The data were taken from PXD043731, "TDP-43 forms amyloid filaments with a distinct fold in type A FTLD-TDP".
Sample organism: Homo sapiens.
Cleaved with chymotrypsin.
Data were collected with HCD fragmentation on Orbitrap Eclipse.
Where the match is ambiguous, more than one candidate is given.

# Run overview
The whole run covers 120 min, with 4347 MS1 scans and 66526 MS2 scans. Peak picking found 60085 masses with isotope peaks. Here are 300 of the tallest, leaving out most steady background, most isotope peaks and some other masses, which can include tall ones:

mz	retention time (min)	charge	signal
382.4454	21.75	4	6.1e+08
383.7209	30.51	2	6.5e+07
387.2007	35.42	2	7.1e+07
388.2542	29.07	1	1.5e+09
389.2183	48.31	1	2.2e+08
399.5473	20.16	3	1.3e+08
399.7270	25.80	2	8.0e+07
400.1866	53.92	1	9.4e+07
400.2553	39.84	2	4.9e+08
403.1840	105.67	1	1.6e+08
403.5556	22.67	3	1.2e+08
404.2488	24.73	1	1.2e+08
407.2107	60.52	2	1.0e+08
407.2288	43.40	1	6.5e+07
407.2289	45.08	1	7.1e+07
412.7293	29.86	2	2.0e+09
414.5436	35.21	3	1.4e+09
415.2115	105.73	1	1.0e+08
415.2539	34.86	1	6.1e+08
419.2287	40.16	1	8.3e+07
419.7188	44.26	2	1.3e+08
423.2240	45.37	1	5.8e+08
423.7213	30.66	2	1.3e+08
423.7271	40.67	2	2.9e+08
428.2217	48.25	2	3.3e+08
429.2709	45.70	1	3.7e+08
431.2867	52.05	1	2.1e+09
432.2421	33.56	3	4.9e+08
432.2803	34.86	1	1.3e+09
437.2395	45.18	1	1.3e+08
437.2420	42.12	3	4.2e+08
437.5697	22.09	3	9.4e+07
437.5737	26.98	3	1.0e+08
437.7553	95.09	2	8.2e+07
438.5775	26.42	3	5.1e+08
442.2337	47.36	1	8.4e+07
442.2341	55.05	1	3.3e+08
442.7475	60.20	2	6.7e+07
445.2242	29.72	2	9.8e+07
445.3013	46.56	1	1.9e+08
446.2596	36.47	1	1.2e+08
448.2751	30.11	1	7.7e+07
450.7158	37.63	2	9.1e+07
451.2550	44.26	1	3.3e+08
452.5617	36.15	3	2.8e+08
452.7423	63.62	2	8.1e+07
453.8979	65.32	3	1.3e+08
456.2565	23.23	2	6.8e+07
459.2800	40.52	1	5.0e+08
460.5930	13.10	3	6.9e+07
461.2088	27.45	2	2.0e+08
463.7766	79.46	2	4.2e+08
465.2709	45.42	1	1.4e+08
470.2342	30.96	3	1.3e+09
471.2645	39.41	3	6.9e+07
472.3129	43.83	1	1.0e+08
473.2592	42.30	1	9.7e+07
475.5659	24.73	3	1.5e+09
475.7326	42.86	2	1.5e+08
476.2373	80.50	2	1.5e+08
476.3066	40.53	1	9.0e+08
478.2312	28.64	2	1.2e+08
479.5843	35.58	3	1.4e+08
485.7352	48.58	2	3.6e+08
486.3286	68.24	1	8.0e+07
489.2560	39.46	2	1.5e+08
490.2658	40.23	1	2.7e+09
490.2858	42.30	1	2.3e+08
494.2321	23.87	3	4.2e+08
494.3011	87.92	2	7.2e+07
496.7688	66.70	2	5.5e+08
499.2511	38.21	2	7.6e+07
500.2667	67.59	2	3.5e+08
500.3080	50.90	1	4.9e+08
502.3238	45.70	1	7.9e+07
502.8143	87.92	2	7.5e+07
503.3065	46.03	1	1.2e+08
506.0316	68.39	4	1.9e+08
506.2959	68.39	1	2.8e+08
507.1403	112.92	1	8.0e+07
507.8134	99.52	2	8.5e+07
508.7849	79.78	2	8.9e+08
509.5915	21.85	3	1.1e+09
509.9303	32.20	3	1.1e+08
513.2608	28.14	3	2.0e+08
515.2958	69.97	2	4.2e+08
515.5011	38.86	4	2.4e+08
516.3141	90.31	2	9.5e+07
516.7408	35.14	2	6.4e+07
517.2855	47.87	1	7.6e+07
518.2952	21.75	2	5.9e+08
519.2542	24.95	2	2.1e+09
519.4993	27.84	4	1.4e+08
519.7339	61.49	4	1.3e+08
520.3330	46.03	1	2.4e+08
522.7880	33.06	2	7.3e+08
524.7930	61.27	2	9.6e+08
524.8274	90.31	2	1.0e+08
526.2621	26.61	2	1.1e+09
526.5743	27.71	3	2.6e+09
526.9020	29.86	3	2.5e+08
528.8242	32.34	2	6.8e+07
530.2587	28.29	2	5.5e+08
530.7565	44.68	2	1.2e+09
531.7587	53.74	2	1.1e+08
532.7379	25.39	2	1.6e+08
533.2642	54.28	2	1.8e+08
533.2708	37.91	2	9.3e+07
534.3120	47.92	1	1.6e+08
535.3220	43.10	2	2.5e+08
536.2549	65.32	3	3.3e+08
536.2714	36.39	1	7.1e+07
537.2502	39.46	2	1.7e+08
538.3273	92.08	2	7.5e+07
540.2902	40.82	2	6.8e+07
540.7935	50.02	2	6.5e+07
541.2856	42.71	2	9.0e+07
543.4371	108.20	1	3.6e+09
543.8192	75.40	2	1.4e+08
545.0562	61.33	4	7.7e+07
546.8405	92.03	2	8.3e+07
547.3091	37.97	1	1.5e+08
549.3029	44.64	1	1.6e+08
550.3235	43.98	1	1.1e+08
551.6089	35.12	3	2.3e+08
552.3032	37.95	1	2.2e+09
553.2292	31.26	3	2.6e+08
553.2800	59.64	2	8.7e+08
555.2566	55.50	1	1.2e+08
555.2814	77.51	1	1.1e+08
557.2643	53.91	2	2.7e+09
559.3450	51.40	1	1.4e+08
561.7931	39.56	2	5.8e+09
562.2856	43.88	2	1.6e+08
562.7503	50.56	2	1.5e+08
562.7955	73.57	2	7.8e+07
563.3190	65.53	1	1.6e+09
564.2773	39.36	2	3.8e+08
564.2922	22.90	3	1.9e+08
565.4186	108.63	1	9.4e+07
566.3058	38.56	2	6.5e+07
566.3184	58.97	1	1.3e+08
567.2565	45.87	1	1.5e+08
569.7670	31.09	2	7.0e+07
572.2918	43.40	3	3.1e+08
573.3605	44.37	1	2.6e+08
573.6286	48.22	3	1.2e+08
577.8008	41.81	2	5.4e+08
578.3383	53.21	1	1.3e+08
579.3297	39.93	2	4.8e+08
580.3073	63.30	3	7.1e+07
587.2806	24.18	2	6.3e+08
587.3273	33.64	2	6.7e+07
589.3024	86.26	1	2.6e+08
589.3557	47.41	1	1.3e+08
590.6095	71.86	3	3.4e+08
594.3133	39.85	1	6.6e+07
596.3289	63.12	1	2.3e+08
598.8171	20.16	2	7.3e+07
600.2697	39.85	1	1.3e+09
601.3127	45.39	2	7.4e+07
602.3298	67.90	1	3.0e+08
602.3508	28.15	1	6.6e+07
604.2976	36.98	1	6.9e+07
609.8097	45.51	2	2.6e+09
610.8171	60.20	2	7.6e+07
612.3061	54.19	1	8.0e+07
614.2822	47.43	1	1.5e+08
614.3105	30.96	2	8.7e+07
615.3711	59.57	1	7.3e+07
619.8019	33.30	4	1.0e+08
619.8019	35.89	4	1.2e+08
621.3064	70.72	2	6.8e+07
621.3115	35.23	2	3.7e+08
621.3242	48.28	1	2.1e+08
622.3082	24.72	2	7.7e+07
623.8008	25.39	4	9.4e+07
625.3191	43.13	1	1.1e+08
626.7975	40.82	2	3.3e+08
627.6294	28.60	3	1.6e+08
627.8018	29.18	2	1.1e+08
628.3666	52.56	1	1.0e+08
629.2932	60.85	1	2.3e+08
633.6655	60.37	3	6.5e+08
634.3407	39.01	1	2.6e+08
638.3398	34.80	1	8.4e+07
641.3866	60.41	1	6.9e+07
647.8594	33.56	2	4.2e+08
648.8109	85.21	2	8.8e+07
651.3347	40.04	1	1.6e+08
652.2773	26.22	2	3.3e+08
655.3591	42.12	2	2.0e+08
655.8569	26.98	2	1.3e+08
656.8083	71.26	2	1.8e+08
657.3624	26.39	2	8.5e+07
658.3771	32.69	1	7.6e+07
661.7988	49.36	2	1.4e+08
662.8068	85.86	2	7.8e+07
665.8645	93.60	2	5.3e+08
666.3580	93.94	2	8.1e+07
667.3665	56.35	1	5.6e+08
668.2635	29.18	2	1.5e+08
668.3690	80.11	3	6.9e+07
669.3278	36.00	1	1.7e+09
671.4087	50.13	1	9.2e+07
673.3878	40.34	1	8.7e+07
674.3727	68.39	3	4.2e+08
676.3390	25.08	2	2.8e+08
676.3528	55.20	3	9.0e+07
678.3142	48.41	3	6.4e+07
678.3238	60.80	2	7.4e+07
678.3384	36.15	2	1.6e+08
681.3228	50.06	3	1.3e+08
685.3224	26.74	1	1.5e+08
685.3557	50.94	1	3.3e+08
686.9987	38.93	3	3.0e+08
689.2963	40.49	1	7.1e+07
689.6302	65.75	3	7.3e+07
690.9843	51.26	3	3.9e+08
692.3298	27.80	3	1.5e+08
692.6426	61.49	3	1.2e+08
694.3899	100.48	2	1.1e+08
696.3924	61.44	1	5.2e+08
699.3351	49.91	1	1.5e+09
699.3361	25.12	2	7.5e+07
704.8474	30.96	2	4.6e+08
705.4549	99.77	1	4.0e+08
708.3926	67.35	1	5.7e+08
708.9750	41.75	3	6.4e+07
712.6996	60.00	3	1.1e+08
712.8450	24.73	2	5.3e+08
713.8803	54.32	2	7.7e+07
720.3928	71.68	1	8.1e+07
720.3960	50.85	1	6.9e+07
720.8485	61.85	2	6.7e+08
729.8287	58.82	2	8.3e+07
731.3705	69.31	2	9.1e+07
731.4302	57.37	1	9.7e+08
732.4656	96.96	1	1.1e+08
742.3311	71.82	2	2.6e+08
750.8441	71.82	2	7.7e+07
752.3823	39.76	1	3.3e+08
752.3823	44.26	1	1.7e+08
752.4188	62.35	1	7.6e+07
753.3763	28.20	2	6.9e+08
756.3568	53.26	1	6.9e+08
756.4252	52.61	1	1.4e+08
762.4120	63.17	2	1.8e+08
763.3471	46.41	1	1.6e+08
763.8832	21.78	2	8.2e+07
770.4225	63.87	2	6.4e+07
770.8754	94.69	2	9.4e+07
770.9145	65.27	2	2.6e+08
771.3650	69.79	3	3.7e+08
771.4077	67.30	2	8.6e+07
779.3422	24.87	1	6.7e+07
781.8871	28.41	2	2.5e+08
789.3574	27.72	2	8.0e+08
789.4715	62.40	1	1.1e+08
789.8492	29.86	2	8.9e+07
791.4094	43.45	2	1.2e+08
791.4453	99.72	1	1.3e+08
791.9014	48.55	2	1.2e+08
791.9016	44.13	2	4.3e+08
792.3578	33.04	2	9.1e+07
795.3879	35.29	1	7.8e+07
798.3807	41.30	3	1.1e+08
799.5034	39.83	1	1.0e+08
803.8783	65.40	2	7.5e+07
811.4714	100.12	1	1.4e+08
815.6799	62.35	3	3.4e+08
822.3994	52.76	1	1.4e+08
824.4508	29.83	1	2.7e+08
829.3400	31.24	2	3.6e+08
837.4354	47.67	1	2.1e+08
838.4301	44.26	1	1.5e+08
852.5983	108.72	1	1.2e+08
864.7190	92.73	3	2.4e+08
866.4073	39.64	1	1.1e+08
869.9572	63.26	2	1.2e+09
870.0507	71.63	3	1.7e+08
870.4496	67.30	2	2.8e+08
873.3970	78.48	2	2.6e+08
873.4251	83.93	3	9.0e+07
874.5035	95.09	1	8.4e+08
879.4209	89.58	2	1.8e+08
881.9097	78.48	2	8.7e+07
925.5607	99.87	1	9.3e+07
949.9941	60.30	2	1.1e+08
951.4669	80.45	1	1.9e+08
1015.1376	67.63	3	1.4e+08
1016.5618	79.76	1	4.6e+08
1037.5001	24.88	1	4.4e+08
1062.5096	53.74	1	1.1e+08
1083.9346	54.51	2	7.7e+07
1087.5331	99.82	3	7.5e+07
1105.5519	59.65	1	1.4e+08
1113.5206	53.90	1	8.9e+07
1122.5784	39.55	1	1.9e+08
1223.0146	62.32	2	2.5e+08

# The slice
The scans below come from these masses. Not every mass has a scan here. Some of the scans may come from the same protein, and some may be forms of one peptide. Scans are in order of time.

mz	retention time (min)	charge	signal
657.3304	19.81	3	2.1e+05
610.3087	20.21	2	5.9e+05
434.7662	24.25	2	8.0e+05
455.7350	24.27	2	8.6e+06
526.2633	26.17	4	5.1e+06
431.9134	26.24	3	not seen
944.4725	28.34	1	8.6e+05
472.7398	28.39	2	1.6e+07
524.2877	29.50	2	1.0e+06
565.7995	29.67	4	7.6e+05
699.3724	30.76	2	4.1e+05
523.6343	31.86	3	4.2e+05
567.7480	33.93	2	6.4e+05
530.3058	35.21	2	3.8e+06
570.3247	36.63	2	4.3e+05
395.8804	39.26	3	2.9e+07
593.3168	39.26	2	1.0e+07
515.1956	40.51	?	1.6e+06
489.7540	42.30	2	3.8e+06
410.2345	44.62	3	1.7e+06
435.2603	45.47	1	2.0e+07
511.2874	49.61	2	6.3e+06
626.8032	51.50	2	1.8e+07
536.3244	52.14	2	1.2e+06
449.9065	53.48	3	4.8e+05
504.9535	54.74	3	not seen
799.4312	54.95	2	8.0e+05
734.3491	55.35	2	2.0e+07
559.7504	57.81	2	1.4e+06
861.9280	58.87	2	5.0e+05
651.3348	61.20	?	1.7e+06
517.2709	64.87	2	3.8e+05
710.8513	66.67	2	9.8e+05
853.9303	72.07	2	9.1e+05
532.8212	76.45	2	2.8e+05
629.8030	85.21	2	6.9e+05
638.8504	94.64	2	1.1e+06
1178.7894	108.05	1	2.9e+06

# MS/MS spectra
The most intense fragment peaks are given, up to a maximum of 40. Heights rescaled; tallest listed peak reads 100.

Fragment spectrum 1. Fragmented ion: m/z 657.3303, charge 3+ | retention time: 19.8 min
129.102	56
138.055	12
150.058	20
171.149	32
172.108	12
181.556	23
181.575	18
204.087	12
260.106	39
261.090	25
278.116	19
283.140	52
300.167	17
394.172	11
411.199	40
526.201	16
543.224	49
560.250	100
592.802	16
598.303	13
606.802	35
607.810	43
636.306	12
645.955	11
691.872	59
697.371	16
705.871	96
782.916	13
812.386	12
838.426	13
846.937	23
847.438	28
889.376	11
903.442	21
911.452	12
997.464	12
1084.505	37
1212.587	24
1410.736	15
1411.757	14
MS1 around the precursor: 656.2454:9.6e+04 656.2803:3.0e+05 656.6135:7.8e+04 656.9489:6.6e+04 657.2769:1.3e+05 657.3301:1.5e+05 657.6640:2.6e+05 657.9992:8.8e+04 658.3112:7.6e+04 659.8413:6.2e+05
Candidate peptides:
- VVKSGQSEDRQPVPGQQM - fairly high
Protein: Complement C3 (C3, P01024)
Annotation: 560.250 (y5); 705.871 (b13++); 283.140 (int(PGQ)); 543.224 (y5-NH3); 607.810 (b11++); 411.199 (int(PGQQ)); 260.106 (y2-H2O); 171.149 (a2); 847.438 (b16++ isotope); 261.090 (y2-NH3); 846.937 (b16++); 150.058 (y1); 278.116 (y2); 1410.736 (b13); 838.426 (b16-NH3++); 782.916 (b15++)

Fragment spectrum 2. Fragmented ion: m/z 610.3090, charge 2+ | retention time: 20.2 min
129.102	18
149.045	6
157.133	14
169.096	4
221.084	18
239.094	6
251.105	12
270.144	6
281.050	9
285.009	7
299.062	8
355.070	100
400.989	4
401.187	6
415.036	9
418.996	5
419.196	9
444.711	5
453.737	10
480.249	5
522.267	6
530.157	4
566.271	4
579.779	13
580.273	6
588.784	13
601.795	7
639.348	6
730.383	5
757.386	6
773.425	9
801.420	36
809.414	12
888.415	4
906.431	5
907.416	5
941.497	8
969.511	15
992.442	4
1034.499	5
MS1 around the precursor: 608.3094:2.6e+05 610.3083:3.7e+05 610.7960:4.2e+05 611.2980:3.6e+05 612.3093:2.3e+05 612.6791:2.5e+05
Candidate peptides:
- SVGRQTTAPATM - fairly high
Protein: Calcium/calmodulin-dependent protein kinase type II subunit beta (CAMK2B, Q13554)
Annotation: 801.420 (b8); 969.511 (b10); 251.105 (y2); 773.425 (a8); 419.196 (y4); 601.795 (precursor-NH3++); 401.187 (y4-H2O); 270.144 (int(TAP)); 730.383 (b7); 169.096 (b2-H2O)

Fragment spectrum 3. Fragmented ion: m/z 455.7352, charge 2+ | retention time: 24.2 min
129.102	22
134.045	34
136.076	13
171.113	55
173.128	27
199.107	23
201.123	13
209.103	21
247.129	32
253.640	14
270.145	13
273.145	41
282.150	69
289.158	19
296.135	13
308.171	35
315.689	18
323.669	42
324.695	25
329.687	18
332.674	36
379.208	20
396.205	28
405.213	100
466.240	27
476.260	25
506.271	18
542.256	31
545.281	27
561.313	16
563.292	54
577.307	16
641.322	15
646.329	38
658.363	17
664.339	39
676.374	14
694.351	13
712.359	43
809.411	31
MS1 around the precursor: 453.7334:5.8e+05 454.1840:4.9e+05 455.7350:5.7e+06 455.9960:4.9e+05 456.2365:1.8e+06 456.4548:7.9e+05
Candidate peptides:
- TPAVHASLD - high
Protein: Hemoglobin subunit alpha (HBA1, P69905) (or a close relative)
Annotation: 405.213 (y8++); 171.113 (a2); 563.292 (int(PAVHAS)); 712.359 (y7); 323.669 (b7-H2O++); 664.339 (b7); 646.329 (b7-H2O); 332.674 (b7++); 308.171 (int(AVH)); 134.045 (y1); 247.129 (y2); 542.256 (y5); 809.411 (y8); 396.205 (y8-H2O++); 173.128 (int(SL-CO)); 476.260 (int(PAVHA)); 199.107 (b2); 209.103 (int(HA)); 379.208 (int(AVHA)); 289.158 (b6++); 506.271 (b5); 577.307 (b6); 641.322 (y6); 253.640 (b5++); 201.123 (int(SL)); 270.145 (b3); 694.351 (y7-H2O); 296.135 (int(HAS))

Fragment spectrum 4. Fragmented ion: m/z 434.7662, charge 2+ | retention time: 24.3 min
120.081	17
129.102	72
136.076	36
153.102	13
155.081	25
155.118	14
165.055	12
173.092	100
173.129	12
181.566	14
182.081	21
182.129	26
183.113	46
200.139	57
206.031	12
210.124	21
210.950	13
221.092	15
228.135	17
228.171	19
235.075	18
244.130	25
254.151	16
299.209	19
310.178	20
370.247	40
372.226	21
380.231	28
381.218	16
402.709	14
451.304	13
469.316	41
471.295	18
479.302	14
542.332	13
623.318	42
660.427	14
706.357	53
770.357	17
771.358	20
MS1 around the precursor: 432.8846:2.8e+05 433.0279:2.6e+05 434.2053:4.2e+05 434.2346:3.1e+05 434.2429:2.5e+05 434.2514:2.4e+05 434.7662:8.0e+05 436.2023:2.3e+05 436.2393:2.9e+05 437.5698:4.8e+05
Candidate peptides:
- QVVAVKAPG - high
Protein: 60 kDa heat shock protein, mitochondrial (HSPD1, P10809)
Annotation: 173.092 (y2); 200.139 (a2); 370.247 (int(AVKA)); 380.231 (b4-H2O); 155.081 (y2-H2O); 244.130 (y3); 210.124 (b2-H2O); 372.226 (y4); 310.178 (b3-NH3); 299.209 (a3); 471.295 (y5); 228.135 (b2); 381.218 (b4-NH3); 479.302 (b5-H2O); 542.332 (y6)

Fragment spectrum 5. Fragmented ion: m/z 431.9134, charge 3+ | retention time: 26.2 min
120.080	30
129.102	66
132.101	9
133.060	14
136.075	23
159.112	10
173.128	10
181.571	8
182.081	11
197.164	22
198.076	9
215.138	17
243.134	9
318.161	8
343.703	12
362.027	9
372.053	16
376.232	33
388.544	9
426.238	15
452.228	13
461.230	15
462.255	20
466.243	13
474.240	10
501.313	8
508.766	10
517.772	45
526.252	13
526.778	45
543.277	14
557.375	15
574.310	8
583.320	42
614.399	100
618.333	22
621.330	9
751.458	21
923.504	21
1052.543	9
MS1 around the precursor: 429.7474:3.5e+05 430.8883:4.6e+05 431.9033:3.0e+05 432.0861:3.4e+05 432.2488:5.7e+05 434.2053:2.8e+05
Candidate peptides:
- KIEGDHGARVVL - high
Protein: Complement C3 (C3, P01024)
Annotation: 614.399 (y6); 526.778 (y10++); 517.772 (y10-H2O++); 583.320 (y11++); 376.232 (y7++); 923.504 (y9); 751.458 (y7); 462.255 (y9++); 215.138 (int(IE-CO)); 557.375 (y5); 426.238 (precursor-NH3+++); 543.277 (b5); 526.252 (b5-NH3); 474.240 (b9-NH3++); 132.101 (y1); 1052.543 (y10); 243.134 (int(IE)); 574.310 (y11-H2O++)

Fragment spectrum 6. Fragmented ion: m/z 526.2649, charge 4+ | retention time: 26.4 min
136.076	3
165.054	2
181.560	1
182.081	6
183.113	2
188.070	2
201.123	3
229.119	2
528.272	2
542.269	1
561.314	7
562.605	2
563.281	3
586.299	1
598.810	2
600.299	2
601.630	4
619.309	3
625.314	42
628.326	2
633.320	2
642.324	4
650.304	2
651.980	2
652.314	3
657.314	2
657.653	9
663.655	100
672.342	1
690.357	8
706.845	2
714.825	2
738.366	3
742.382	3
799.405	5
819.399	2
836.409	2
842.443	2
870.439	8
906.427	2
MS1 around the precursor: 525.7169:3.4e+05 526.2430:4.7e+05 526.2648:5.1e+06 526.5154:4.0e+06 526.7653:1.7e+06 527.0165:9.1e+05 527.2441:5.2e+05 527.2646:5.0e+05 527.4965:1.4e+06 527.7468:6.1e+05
Candidate peptides:
- IDGQGRPRTSQSEETRVW - high
Protein: Calcium/calmodulin-dependent protein kinase type II subunit beta (CAMK2B, Q13554) (or a close relative)
Annotation: 663.655 (y17+++); 625.314 (y16+++); 690.357 (y5); 561.314 (y4); 642.324 (b12++); 738.366 (y12++); 201.123 (a2); 836.409 (y14-NH3++); 906.427 (y7); 633.320 (b17+++); 598.810 (b11++); 229.119 (b2); 706.845 (b13++); 819.399 (y6); 600.299 (b16+++); 672.342 (y5-H2O)

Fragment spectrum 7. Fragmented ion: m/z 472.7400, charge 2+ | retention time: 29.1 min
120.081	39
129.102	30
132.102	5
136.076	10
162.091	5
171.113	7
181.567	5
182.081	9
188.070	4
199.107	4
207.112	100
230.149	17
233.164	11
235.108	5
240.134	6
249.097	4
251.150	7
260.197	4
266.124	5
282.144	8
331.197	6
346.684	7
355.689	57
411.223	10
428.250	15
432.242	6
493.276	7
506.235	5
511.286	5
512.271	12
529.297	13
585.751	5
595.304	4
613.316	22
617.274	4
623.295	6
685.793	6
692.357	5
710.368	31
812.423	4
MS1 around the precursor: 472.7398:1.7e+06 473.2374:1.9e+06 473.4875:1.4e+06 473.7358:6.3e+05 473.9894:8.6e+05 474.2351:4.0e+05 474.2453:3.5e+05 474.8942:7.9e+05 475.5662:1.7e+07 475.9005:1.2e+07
Candidate peptides:
- SFPTTKTY - fairly high
Protein: Hemoglobin subunit alpha (HBA1, P69905) (or a close relative)
Annotation: 207.112 (a2); 355.689 (y6++); 120.081 (immonium F); 710.368 (y6); 613.316 (y5); 230.149 (int(TK)); 428.250 (int(PTTK)); 529.297 (int(PTTKT)); 512.271 (y4); 136.076 (immonium Y); 411.223 (y3); 182.081 (y1); 346.684 (y6-H2O++); 171.113 (int(PT-CO)); 432.242 (int(TTKT)); 331.197 (int(TTK)); 235.108 (b2); 692.357 (y6-H2O); 199.107 (int(PT)); 595.304 (y5-H2O)

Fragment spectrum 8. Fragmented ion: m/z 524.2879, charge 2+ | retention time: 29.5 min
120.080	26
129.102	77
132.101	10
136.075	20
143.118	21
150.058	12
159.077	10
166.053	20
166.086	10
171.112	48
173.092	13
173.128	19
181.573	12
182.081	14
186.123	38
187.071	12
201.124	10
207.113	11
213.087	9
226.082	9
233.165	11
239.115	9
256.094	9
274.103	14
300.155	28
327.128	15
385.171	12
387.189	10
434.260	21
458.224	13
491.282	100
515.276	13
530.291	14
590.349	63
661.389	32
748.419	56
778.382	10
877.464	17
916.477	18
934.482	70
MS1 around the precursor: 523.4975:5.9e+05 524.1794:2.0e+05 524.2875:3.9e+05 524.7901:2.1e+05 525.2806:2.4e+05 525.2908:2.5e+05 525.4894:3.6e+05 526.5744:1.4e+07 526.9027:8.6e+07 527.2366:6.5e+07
Candidate peptides:
- LGESAVGKSSL - high
Protein: Ras-related protein Rab-5A (RAB5A, P20339) (or a close relative)
Annotation: 491.282 (y5); 934.482 (y10); 590.349 (y6); 748.419 (y8); 171.112 (b2); 186.123 (int(GK)); 661.389 (y7); 300.155 (b3); 434.260 (y4); 143.118 (a2); 916.477 (b10); 877.464 (y9); 274.103 (int(GES)); 458.224 (b5); 187.071 (int(GE)); 201.124 (y2-H2O); 387.189 (b4); 159.077 (int(SA)); 132.101 (y1); 256.094 (int(GES-H2O))

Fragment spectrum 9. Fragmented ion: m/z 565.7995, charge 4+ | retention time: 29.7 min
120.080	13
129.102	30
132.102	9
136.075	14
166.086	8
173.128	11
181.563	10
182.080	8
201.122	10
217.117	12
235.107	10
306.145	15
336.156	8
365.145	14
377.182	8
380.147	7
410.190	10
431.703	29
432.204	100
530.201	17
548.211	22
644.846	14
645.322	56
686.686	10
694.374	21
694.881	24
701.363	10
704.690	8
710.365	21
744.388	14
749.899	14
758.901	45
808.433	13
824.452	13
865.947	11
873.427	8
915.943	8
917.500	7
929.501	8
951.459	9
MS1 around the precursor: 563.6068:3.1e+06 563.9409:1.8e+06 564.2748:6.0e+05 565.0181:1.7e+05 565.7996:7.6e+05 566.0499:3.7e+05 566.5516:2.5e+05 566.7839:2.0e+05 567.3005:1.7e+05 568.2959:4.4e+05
Candidate peptides:
- KVGGTSDVEVNEKKDRVTDAL - fairly high
Protein: 60 kDa heat shock protein, mitochondrial (HSPD1, P10809)
Annotation: 645.322 (b7); 758.901 (y13++); 694.881 (y12++ isotope); 710.365 (b20+++); 694.374 (y12++); 644.846 (y11++); 744.388 (b8); 749.899 (y13-H2O++); 808.433 (y14++); 865.947 (y15++); 686.686 (b19+++); 132.102 (y1); 873.427 (b9); 917.500 (y8)

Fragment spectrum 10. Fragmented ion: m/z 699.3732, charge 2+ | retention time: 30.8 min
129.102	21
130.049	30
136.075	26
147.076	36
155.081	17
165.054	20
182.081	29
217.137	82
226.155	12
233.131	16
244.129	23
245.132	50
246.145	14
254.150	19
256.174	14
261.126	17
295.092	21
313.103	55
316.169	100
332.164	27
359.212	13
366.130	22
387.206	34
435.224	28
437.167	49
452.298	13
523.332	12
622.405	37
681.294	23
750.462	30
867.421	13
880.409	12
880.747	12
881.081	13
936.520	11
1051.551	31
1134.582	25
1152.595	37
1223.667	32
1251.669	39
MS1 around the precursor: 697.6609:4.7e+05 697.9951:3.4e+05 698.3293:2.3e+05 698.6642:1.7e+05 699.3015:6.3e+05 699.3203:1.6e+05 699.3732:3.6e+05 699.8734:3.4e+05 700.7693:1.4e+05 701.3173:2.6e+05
Candidate peptides:
- RVPVAVQGEDTVQ - high
Protein: Complement C3 (C3, P01024)
Annotation: 1251.669 (b12); 1152.595 (b11); 622.405 (b6); 147.076 (y1); 1223.667 (a12); 1051.551 (b10); 750.462 (b7); 130.049 (y1-NH3); 1134.582 (b11-H2O); 246.145 (y2); 256.174 (b2); 452.298 (b4); 523.332 (b5); 936.520 (b9)

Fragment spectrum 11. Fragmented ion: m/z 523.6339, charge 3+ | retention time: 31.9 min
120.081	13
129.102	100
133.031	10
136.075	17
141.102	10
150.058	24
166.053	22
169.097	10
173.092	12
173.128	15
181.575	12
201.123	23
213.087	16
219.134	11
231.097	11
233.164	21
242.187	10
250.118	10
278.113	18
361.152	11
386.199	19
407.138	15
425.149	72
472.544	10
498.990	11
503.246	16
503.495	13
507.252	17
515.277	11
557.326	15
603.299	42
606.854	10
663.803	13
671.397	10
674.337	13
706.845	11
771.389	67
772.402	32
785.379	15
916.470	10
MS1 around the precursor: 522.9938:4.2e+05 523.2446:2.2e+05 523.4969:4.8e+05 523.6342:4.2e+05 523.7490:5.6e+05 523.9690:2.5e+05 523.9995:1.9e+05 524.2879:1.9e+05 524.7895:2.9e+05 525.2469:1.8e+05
Candidate peptides:
- DLKVTIKPAPETEK - fairly high
Protein: Complement C3 (C3, P01024)
Annotation: 129.102 (y1-H2O); 771.389 (y7); 603.299 (y5); 201.123 (a2); 386.199 (y7++); 557.326 (b5); 674.337 (y6)

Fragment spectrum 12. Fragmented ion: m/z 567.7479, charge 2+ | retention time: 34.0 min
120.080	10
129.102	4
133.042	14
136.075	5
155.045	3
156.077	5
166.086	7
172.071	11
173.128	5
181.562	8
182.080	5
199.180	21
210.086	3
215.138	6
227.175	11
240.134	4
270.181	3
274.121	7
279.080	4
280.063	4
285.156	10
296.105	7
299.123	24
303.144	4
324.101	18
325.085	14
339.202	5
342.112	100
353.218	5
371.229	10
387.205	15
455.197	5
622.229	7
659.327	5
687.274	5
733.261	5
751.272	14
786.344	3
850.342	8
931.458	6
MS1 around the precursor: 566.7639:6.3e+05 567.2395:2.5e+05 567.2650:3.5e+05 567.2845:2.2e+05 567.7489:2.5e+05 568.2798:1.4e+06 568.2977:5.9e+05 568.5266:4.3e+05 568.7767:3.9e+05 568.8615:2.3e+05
Candidate peptides:
- GNLVEGM[Oxidation]DFH - high
Protein: Calcium/calmodulin-dependent protein kinase type II subunit beta (CAMK2B, Q13554) (or a close relative)
Annotation: 751.272 (y6); 172.071 (b2); 285.156 (b3); 120.080 (immonium F); 850.342 (y7); 622.229 (y5); 733.261 (y6-H2O); 156.077 (y1); 687.274 (y6-CH4SO); 303.144 (y2); 155.045 (b2-NH3); 786.344 (y7-CH4SO)

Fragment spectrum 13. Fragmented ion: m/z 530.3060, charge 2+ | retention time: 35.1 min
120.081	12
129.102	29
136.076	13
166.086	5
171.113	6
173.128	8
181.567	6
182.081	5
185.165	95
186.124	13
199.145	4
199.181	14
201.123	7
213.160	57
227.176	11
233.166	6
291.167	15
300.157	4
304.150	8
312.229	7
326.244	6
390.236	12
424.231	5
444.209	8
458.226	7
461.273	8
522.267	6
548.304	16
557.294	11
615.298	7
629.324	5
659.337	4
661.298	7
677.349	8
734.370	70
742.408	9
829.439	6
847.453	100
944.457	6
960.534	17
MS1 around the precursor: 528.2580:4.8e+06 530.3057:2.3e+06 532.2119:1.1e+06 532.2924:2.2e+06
Candidate peptides:
- VLLGESAVGKS - high
Protein: Ras-related protein Rab-5A (RAB5A, P20339) (or a close relative)
Annotation: 847.453 (y9); 185.165 (a2); 734.370 (y8); 213.160 (b2); 960.534 (y10); 548.304 (y6); 291.167 (y3); 199.181 (int(LL-CO)); 186.124 (int(GK)); 390.236 (y4); 227.176 (int(LL)); 677.349 (y7); 461.273 (y5); 171.113 (int(LG)); 326.244 (b3); 829.439 (y9-H2O); 424.231 (y9++); 300.157 (int(LGE)); 659.337 (y7-H2O)

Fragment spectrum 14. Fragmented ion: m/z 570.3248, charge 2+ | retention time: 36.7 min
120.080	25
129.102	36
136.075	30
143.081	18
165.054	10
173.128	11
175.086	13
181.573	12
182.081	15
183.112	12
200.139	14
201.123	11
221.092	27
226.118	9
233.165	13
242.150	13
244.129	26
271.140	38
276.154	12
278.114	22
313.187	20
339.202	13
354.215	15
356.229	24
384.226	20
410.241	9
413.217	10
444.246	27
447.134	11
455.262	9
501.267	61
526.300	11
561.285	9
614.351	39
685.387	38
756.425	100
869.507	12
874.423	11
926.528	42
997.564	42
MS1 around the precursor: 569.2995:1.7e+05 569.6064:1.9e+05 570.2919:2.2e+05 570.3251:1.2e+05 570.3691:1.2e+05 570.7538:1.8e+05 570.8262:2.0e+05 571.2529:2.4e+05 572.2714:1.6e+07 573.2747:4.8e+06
Candidate peptides:
- AAAGIAAIGPAKE - fairly high
Annotation: 756.425 (y8); 501.267 (y5); 997.564 (y11); 926.528 (y10); 614.351 (y6); 685.387 (y7); 271.140 (b4); 444.246 (y4); 356.229 (a5); 313.187 (int(AAGI)); 384.226 (b5); 143.081 (b2); 354.215 (int(GPAK)); 200.139 (int(AK)); 242.150 (int(AGI)); 339.202 (int(AIGP)); 276.154 (y2); 869.507 (y9); 526.300 (b7); 226.118 (int(GPA)); 455.262 (b6)

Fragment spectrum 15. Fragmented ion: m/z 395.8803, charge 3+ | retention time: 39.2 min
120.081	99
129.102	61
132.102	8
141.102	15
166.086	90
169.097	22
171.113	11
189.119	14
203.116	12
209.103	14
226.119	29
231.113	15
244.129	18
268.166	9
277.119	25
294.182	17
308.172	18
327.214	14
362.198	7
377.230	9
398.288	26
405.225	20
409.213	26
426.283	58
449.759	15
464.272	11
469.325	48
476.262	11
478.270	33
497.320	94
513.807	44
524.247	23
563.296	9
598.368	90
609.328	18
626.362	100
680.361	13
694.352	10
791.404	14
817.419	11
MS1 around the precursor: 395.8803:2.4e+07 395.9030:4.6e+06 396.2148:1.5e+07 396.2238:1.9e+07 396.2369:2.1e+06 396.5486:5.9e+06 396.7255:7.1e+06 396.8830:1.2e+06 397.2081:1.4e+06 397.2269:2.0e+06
Candidate peptides:
- TPAVHASLDKF - high
Protein: Hemoglobin subunit alpha (HBA1, P69905) (or a close relative)
Annotation: 120.081 (immonium F); 166.086 (y1); 409.213 (y3); 405.225 (int(PAVH)); 609.328 (y5); 308.172 (int(AVH)); 294.182 (y2); 680.361 (y6); 171.113 (a2); 476.262 (int(PAVHA)); 817.419 (y7); 563.296 (int(PAVHAS)); 268.166 (int(PAV)); 362.198 (y10+++)

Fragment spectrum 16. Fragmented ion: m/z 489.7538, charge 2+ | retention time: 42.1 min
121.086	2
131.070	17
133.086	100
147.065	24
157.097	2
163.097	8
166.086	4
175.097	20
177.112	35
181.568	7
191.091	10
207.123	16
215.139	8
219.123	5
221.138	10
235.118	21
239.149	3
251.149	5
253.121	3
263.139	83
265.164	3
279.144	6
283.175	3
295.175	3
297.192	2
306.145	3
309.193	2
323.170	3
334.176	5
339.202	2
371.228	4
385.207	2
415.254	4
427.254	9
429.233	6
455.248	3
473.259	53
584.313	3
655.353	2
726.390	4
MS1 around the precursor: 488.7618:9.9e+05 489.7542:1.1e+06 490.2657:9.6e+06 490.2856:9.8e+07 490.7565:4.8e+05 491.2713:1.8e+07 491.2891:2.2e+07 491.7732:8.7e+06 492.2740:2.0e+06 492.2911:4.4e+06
Candidate peptides:
- REANLAASF - low
Protein: Dihydrolipoyl dehydrogenase, mitochondrial (DLD, P09622), if the peptide is right
Annotation: 726.390 (b7); 166.086 (y1); 584.313 (b5); 306.145 (y3-H2O); 253.121 (y2); 655.353 (b6)

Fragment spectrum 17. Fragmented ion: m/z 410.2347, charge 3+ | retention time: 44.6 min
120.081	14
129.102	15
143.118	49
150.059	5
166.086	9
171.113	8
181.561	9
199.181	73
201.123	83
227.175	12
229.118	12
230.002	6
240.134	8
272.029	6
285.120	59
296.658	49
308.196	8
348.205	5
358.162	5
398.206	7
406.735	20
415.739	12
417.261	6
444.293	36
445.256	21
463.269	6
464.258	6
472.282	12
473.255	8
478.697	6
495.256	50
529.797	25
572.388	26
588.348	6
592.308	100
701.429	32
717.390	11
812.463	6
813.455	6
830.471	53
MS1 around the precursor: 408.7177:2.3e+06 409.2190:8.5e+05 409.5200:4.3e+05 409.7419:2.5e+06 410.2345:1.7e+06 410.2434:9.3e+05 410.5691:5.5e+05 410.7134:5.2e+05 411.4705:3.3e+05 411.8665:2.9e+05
Candidate peptides:
- AVDIEEKGVRL - high
Protein: Septin-4 (SEPTIN4, O43236)
Annotation: 830.471 (y7); 143.118 (a2); 444.293 (y4); 701.429 (y6); 572.388 (y5); 529.797 (y9++); 406.735 (y7-H2O++); 415.739 (y7++); 472.282 (y8++); 171.113 (b2); 812.463 (y7-H2O); 358.162 (int(DIE))

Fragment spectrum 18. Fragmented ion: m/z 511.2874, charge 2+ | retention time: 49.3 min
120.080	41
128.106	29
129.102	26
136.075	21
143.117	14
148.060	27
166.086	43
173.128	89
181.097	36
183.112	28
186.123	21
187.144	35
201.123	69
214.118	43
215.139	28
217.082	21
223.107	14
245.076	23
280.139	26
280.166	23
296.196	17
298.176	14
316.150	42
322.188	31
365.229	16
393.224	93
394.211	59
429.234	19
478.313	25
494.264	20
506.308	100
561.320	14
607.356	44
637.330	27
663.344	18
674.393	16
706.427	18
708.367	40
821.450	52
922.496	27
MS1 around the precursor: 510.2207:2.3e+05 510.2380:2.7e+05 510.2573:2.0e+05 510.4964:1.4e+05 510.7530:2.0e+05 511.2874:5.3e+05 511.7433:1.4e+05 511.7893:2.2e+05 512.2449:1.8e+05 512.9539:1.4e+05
Candidate peptides:
- VTLAAHLPAE - high
Protein: Hemoglobin subunit alpha (HBA1, P69905) (or a close relative)
Annotation: 393.224 (int(LAAH)); 173.128 (a2); 201.123 (b2); 821.450 (y8); 316.150 (y3); 708.367 (y7); 322.188 (int(AHL)); 183.112 (b2-H2O); 922.496 (y9); 148.060 (y1); 637.330 (y6); 280.139 (int(AAH)); 429.234 (y4); 706.427 (b7); 296.196 (b3-H2O)

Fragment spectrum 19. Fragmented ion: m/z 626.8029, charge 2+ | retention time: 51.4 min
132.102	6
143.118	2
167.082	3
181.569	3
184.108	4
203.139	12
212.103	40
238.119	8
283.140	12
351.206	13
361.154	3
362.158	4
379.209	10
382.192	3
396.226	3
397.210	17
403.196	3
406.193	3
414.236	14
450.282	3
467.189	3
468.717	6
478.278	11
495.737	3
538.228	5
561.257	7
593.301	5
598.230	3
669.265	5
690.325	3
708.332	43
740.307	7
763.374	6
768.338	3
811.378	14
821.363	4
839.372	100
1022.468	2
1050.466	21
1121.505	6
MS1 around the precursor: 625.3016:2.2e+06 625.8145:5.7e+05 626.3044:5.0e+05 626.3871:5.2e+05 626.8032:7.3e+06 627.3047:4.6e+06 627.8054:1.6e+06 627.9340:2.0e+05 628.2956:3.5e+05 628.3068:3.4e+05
Candidate peptides:
- AVAHVDDMPNAL - high
Protein: Hemoglobin subunit alpha (HBA1, P69905) (or a close relative)
Annotation: 839.372 (b8); 708.332 (b7); 212.103 (int(PN)); 1050.466 (b10); 397.210 (y4-NH3); 414.236 (y4); 811.378 (a8); 283.140 (int(PNA)); 203.139 (y2); 478.278 (b5); 379.209 (b4); 561.257 (b11++); 1121.505 (b11); 468.717 (b9++); 132.102 (y1); 593.301 (b6); 821.363 (b8-H2O); 184.108 (int(PN-CO)); 396.226 (y4-H2O); 467.189 (int(HVDD)); 450.282 (a5); 690.325 (b7-H2O); 1022.468 (a10); 143.118 (a2)

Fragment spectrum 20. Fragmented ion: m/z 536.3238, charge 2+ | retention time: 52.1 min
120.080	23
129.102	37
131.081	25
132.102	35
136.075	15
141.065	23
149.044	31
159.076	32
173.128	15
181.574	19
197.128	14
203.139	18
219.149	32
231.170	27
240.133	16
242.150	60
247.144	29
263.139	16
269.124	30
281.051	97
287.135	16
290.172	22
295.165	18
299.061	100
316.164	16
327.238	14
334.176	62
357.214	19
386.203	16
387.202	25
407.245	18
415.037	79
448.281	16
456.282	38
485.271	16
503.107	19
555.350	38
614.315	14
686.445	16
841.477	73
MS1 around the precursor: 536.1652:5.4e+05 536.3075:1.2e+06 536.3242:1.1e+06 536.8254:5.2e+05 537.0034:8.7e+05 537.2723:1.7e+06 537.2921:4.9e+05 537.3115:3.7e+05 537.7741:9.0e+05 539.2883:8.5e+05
Candidate peptides:
- GTQVVEKVVL - high
Protein: Complement C3 (C3, P01024)
Annotation: 841.477 (b8); 456.282 (int(VVEK)); 132.102 (y1); 159.076 (b2); 269.124 (b3-H2O); 231.170 (y2); 131.081 (a2); 141.065 (b2-H2O); 357.214 (int(VEK)); 448.281 (y8-H2O++); 287.135 (b3); 686.445 (y6); 485.271 (b5); 386.203 (b4); 327.238 (int(KVV)); 614.315 (b6)

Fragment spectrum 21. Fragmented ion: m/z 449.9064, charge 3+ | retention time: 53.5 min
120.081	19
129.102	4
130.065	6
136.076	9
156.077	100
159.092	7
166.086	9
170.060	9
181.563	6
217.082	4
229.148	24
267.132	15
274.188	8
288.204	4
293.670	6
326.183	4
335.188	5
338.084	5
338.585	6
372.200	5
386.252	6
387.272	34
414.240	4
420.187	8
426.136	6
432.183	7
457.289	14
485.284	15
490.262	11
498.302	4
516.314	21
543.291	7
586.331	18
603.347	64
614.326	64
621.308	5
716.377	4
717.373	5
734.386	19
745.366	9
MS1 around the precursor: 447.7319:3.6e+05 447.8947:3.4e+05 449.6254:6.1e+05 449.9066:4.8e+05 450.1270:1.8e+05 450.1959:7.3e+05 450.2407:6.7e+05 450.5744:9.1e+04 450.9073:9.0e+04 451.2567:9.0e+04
Candidate peptides:
- ASRGIEMSEVRL - high
Protein: Dihydrolipoyl dehydrogenase, mitochondrial (DLD, P09622)
Annotation: 614.326 (b6); 603.347 (y5); 387.272 (y3); 516.314 (y4); 734.386 (y6); 586.331 (a6); 485.284 (b5); 457.289 (a5); 745.366 (b7); 372.200 (b4); 717.373 (a7); 288.204 (y2); 217.082 (int(SE)); 498.302 (y4-H2O); 716.377 (y6-H2O)

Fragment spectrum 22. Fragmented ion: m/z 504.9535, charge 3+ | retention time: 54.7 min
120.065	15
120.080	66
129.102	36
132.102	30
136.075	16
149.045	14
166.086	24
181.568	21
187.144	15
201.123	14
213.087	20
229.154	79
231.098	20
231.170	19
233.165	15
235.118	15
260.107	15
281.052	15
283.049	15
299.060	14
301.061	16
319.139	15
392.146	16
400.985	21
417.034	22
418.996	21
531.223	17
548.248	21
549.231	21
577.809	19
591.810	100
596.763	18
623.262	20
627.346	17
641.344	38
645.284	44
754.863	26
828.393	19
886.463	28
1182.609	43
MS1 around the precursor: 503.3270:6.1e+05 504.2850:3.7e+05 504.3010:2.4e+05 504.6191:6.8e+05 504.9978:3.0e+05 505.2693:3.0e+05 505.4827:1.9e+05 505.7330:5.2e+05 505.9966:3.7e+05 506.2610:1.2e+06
Candidate peptides:
- KRIPIEDGSGEVVL with an M+1 precursor - low
Protein: Complement C3 (C3, P01024), if the peptide is right
Annotation: 591.810 (b11++); 1182.609 (b11); 641.344 (b12++); 132.102 (y1); 231.170 (y2)

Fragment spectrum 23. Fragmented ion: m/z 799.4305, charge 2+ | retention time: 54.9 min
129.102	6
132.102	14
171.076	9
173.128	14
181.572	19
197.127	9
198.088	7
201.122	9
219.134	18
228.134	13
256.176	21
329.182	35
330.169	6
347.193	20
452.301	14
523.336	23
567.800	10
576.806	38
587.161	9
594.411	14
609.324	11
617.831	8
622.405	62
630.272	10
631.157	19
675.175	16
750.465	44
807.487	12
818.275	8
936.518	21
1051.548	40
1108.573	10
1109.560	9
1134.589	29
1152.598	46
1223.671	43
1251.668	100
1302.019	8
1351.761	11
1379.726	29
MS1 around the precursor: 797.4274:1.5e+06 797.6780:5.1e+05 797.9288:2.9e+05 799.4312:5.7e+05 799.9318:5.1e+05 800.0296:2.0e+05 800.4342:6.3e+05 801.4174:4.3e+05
Compared with scan 10, this peptide measures about 200.11 Da heavier. Recurring here: that scan's b4, b5, b6, b7, b9, b10, b11 and b12. Moved by the same mass: that scan's y1 to 347.193 (y3 here).
Candidate peptides:
- RVPVAVQGEDTVQSL - high
Protein: Complement C3 (C3, P01024)
Annotation: 1251.668 (b12); 622.405 (b6); 1152.598 (b11); 750.465 (b7); 1223.671 (a12); 1051.548 (b10); 576.806 (b11++); 329.182 (y3-H2O); 1379.726 (b13); 1134.589 (b11-H2O); 523.336 (b5); 936.518 (b9); 256.176 (b2); 347.193 (y3); 219.134 (y2); 132.102 (y1); 452.301 (b4); 594.411 (a6); 228.134 (int(VQ)); 807.487 (b8); 567.800 (b11-H2O++); 197.127 (int(VP)); 201.122 (y2-H2O); 617.831 (b12-NH3++); 330.169 (y3-NH3)

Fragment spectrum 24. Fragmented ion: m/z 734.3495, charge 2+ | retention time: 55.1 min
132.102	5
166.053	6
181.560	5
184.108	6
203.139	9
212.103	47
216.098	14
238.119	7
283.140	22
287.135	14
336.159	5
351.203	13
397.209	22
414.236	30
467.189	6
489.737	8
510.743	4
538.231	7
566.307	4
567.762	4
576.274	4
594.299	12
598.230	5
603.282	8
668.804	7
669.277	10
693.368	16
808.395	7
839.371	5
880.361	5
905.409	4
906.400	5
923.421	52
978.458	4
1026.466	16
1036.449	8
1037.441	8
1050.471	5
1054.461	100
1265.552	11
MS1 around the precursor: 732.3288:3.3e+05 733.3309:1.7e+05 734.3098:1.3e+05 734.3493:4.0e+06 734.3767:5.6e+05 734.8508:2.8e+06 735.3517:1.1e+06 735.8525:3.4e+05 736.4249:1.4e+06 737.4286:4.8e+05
Relative to scan 19, the neutral mass is about 215.09 Da heavier. Shared peaks include scan 19's y1, y2 and y4. Moved by the same mass: that scan's b4 to 594.299 (b6 here), b5 to 693.368 (b7 here), b6 to 808.395 (b8 here), b7 to 923.421 (b9 here), b8 to 1054.461 (b10 here).
Candidate peptides:
- TNAVAHVDDMPNAL - high
Protein: Hemoglobin subunit alpha (HBA1, P69905) (or a close relative)
Annotation: 1054.461 (b10); 923.421 (b9); 212.103 (int(PN)); 414.236 (y4); 283.140 (int(PNA)); 397.209 (y4-NH3); 693.368 (b7); 1026.466 (a10); 287.135 (b3); 216.098 (b2); 594.299 (b6); 1265.552 (b12); 203.139 (y2); 1037.441 (b10-NH3); 1036.449 (b10-H2O); 808.395 (b8); 668.804 (b13++); 467.189 (int(HVDD)); 184.108 (int(PN-CO)); 906.400 (b9-NH3); 132.102 (y1); 905.409 (b9-H2O); 566.307 (a6)

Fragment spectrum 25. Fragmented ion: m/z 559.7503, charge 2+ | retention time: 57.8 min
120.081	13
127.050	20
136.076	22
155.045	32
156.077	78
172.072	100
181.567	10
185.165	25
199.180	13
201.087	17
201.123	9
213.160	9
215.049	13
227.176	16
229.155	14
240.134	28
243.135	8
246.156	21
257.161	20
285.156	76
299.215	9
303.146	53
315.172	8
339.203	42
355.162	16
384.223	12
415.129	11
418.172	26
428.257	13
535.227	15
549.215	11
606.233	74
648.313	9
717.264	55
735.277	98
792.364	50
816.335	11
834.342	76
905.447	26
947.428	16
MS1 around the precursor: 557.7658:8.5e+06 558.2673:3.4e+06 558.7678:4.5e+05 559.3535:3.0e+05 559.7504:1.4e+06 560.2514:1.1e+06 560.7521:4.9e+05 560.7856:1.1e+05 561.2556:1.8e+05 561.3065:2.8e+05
Against scan 12, the neutral mass is about 16.00 Da lighter. The peaks in common include that scan's b2, b3, y1 and y2. Moved by the same mass: that scan's y5 to 606.233, y6 to 735.277, y7 to 834.342.
Candidate peptides:
- GNLVEGMDFH - high
Protein: Calcium/calmodulin-dependent protein kinase type II subunit beta (CAMK2B, Q13554) (or a close relative)
Annotation: 172.072 (b2); 735.277 (y6); 156.077 (y1); 285.156 (b3); 834.342 (y7); 606.233 (y5); 717.264 (y6-H2O); 303.146 (y2); 155.045 (b2-NH3); 418.172 (y3); 185.165 (int(LV-CO)); 257.161 (a3); 947.428 (y8); 120.081 (immonium F); 384.223 (b4); 549.215 (y4); 816.335 (y7-H2O); 213.160 (int(LV))

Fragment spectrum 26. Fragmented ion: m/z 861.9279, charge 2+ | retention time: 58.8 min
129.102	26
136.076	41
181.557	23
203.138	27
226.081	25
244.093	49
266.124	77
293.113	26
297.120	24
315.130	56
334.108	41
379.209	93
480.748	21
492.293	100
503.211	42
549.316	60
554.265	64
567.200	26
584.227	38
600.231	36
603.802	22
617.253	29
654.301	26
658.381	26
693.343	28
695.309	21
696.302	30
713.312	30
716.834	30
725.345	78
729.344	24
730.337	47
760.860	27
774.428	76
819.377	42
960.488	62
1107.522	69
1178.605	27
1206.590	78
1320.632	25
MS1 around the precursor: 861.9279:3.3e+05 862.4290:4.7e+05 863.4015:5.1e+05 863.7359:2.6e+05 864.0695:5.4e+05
Candidate peptides:
- GAHILGPGAGEM[Oxidation]VNEAAL - high
Protein: Dihydrolipoyl dehydrogenase, mitochondrial (DLD, P09622)
Annotation: 492.293 (b5); 379.209 (b4); 725.345 (b15++); 1206.590 (b13); 266.124 (b3); 774.428 (b9); 1107.522 (b12); 554.265 (b12++); 960.488 (b11); 549.316 (b6); 315.130 (int(NEA)); 244.093 (int(NE)); 334.108 (int(GEM[Oxidation])); 716.834 (b15-NH3++); 203.138 (y2); 760.860 (b16++); 1178.605 (a13); 226.081 (int(NE-H2O)); 1320.632 (b14); 297.120 (int(NEA-H2O)); 603.802 (b13++); 480.748 (b11++)

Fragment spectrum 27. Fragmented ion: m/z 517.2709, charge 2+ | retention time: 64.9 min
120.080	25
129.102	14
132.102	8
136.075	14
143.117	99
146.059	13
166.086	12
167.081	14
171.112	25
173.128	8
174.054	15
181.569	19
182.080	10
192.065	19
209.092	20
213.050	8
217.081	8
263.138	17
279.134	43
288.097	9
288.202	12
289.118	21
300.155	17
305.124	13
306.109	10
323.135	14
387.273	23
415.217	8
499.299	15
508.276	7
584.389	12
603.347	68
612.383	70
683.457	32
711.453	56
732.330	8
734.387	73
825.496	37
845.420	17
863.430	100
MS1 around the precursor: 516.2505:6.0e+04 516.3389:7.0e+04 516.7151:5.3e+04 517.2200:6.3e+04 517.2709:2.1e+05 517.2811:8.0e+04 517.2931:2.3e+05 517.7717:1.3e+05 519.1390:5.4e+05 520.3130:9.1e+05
Against scan 21, this peptide measures about 314.17 Da lighter. Shared peaks include that scan's y2, y3, y5 and y6. Moved by the same mass: scan 21's b5 to 171.112 (b2 here), b6 to 300.155 (b3 here).
Candidate peptides:
- GIEMSEVRL - high
Protein: Dihydrolipoyl dehydrogenase, mitochondrial (DLD, P09622)
Annotation: 863.430 (y7); 143.117 (a2); 734.387 (y6); 603.347 (y5); 171.112 (b2); 387.273 (y3); 845.420 (y7-H2O); 300.155 (b3); 288.202 (y2); 217.081 (int(SE)); 132.102 (y1)

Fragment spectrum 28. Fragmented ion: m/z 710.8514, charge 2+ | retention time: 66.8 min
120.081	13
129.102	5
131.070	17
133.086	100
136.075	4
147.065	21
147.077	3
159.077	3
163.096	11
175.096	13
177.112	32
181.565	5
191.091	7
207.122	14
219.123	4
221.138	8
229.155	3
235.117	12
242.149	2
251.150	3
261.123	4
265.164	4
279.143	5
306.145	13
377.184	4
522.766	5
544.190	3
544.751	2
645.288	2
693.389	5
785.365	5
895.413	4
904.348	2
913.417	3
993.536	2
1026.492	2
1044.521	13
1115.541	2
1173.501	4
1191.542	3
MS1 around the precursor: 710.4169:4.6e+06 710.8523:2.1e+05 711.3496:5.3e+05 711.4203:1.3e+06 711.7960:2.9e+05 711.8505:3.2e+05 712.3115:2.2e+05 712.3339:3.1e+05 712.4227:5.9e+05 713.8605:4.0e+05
Candidate peptides:
- TGFAPDTDDLKQL - medium
Protein: Complement C3 (C3, P01024), if the peptide is right
Annotation: 1044.521 (y9); 120.081 (immonium F); 306.145 (b3); 522.766 (y9++); 377.184 (b4); 159.077 (b2); 242.149 (y2-H2O)

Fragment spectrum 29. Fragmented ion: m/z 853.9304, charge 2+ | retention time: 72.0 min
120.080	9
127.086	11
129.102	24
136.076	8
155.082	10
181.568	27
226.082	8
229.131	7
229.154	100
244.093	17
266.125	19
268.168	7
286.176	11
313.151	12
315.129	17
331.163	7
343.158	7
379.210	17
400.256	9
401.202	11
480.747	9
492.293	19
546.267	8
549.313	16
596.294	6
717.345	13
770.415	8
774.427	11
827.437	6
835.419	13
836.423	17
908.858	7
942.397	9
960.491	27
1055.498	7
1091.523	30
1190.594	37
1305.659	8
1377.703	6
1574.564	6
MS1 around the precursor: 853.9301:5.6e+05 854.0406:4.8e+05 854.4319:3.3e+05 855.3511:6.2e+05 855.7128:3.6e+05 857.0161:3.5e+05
Compared with scan 26, the neutral mass is about 16.00 Da lighter. The peaks in common include that scan's b3, b4, b5, b6, b9, b11 and b11++. Moved by the same mass, divided by the ion's charge: that scan's b12 to 1091.523, b12++ to 546.267, b13 to 1190.594, b15++ to 717.345.
Candidate peptides:
- GAHILGPGAGEMVNEAAL - high
Protein: Dihydrolipoyl dehydrogenase, mitochondrial (DLD, P09622)
Annotation: 1190.594 (b13); 1091.523 (b12); 960.491 (b11); 266.125 (b3); 492.293 (b5); 379.210 (b4); 315.129 (int(NEA)); 549.313 (b6); 717.345 (b15++); 774.427 (b9); 480.747 (b11++); 546.267 (b12++); 343.158 (int(VNE)); 268.168 (int(LGP))

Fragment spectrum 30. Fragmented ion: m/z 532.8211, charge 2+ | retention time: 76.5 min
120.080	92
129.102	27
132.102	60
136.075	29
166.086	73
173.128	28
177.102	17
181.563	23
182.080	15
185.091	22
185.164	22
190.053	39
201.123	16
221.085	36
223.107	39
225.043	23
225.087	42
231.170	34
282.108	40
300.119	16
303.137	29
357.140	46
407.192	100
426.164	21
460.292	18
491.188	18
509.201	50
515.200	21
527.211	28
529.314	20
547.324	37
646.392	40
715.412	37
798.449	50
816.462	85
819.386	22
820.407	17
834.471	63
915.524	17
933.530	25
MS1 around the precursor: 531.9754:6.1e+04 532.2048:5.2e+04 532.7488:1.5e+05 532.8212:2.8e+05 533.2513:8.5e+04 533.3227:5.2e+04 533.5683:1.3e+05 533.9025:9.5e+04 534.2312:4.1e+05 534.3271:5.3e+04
Candidate peptides:
- KFLASVSTVL - high
Protein: Hemoglobin subunit alpha (HBA1, P69905) (or a close relative)
Annotation: 120.080 (immonium F); 816.462 (b8-H2O); 834.471 (b8); 132.102 (y1); 646.392 (b6); 715.412 (b7-H2O); 547.324 (b5); 231.170 (y2); 529.314 (b5-H2O); 460.292 (b4); 915.524 (b9-H2O)

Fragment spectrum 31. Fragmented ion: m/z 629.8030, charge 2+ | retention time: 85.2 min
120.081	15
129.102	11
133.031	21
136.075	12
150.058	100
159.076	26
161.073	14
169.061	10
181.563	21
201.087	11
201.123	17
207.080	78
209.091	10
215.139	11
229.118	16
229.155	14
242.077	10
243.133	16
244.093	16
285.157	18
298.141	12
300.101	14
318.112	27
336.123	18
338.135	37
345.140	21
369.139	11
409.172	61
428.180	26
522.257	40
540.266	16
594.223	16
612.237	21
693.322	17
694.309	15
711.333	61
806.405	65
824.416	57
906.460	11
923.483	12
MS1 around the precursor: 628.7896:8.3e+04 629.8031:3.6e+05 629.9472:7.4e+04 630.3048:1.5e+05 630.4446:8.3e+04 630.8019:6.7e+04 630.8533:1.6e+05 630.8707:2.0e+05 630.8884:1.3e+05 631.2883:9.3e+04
Candidate peptides:
- EPEALGNLVEGM - high
Protein: Calcium/calmodulin-dependent protein kinase type II subunit beta (CAMK2B, Q13554) (or a close relative)
Annotation: 150.058 (y1); 207.080 (y2); 806.405 (b8-H2O); 711.333 (b7); 409.172 (b4-H2O); 824.416 (b8); 522.257 (b5-H2O); 338.135 (b3-H2O); 318.112 (y3-H2O); 285.157 (int(LGN)); 336.123 (y3); 201.123 (int(VE-CO)); 693.322 (b7-H2O); 540.266 (b5); 229.118 (int(VE)); 694.309 (b7-NH3); 923.483 (b9); 298.141 (int(PEA)); 201.087 (int(EA)); 906.460 (b9-NH3); 209.091 (b2-H2O)

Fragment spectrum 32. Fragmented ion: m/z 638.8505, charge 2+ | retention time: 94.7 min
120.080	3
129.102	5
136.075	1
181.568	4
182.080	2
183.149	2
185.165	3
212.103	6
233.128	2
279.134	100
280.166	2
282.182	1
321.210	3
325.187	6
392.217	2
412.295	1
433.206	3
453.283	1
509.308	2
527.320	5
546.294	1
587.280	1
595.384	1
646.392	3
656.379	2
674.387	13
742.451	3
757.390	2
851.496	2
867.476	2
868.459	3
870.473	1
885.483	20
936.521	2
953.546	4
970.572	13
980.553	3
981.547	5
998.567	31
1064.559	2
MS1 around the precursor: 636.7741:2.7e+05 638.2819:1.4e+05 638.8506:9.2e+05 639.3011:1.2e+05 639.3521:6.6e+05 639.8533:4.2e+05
Candidate peptides:
- KLGLDFPNLPY - high
Protein: Glutathione S-transferase Mu 4 (GSTM4, Q03013) (or a close relative)
Annotation: 279.134 (y2); 998.567 (b9); 885.483 (b8); 970.572 (a9); 674.387 (b6); 212.103 (int(PN)); 325.187 (int(PNL)); 981.547 (b9-NH3); 527.320 (b5); 646.392 (a6); 120.080 (immonium F); 980.553 (b9-H2O); 868.459 (b8-NH3); 433.206 (int(GLDF)); 392.217 (y3); 656.379 (b6-H2O); 867.476 (b8-H2O); 509.308 (b5-H2O); 182.080 (y1); 136.075 (immonium Y); 282.182 (b3-NH3); 412.295 (b4)

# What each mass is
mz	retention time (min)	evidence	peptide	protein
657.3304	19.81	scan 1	VVKSGQSEDRQPVPGQQM	C3
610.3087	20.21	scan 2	SVGRQTTAPATM	CAMK2B
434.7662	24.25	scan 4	QVVAVKAPG	HSPD1
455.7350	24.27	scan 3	TPAVHASLD	HBA1 (or a close relative)
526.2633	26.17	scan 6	IDGQGRPRTSQSEETRVW	CAMK2B (or a close relative)
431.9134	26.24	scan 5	KIEGDHGARVVL	C3
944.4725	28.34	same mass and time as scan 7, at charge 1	SFPTTKTY	HBA1 (or a close relative)
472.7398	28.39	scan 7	SFPTTKTY	HBA1 (or a close relative)
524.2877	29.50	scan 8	LGESAVGKSSL	RAB5A (or a close relative)
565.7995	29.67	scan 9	KVGGTSDVEVNEKKDRVTDAL	HSPD1
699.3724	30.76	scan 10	RVPVAVQGEDTVQ	C3
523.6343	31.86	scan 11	DLKVTIKPAPETEK	C3
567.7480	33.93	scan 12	GNLVEGM[Oxidation]DFH	CAMK2B (or a close relative)
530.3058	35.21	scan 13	VLLGESAVGKS	RAB5A (or a close relative)
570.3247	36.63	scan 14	AAAGIAAIGPAKE	-
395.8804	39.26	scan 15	TPAVHASLDKF	HBA1 (or a close relative)
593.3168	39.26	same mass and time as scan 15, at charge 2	TPAVHASLDKF	HBA1 (or a close relative)
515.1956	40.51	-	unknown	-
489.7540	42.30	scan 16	REANLAASF (uncertain)	DLD, if the peptide is right
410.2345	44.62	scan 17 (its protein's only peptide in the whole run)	AVDIEEKGVRL	SEPTIN4 (rests on one peptide)
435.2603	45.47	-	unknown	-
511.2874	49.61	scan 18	VTLAAHLPAE	HBA1 (or a close relative)
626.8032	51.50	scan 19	AVAHVDDMPNAL	HBA1 (or a close relative)
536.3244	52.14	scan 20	GTQVVEKVVL	C3
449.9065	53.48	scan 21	ASRGIEMSEVRL	DLD
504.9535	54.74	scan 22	KRIPIEDGSGEVVL with an M+1 precursor (uncertain)	C3, if the peptide is right
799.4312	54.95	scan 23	RVPVAVQGEDTVQSL	C3
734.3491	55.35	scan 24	TNAVAHVDDMPNAL	HBA1 (or a close relative)
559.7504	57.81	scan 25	GNLVEGMDFH	CAMK2B (or a close relative)
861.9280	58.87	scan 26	GAHILGPGAGEM[Oxidation]VNEAAL	DLD
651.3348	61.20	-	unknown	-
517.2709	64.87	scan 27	GIEMSEVRL	DLD
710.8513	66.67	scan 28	TGFAPDTDDLKQL (uncertain)	C3, if the peptide is right
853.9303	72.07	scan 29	GAHILGPGAGEMVNEAAL	DLD
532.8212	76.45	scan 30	KFLASVSTVL	HBA1 (or a close relative)
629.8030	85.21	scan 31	EPEALGNLVEGM	CAMK2B (or a close relative)
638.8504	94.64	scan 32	KLGLDFPNLPY	GSTM4 (or a close relative)
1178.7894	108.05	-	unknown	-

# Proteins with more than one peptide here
- Scans 1, 5, 10, 11, 20 and 23: 6 peptides of Complement C3 (C3, P01024). These scans cover residues 113-122, 386-400, 564-581, 584-595 and 1362-1375 of its 1663 residues. Scans 22 and 28 may belong here too.
- Scans 2, 6, 12, 25 and 31: 4 peptides of Calcium/calmodulin-dependent protein kinase type II subunit beta (CAMK2B, Q13554). These scans cover residues 315-326, 569-583 and 626-643 of its 666 residues. 3 of the peptides could also come from a close relative.
- Scans 3, 7, 15, 18, 19, 24 and 30: 7 peptides of Hemoglobin subunit alpha (HBA1, P69905). These scans cover residues 36-43, 68-81, 108-117 and 119-137 of its 142 residues.
- Scans 4 and 9: 2 peptides of 60 kDa heat shock protein, mitochondrial (HSPD1, P10809). These scans cover residues 296-304 and 405-425 of its 573 residues.
- Scans 8 and 13: 2 peptides of Ras-related protein Rab-5A (RAB5A, P20339). These scans cover residues 24-36 of its 215 residues. Each could also come from a close relative.
- Scans 21, 26, 27 and 29: 3 peptides of Dihydrolipoyl dehydrogenase, mitochondrial (DLD, P09622). These scans cover residues 107-118 and 452-469 of its 509 residues. Scan 16 may belong here too.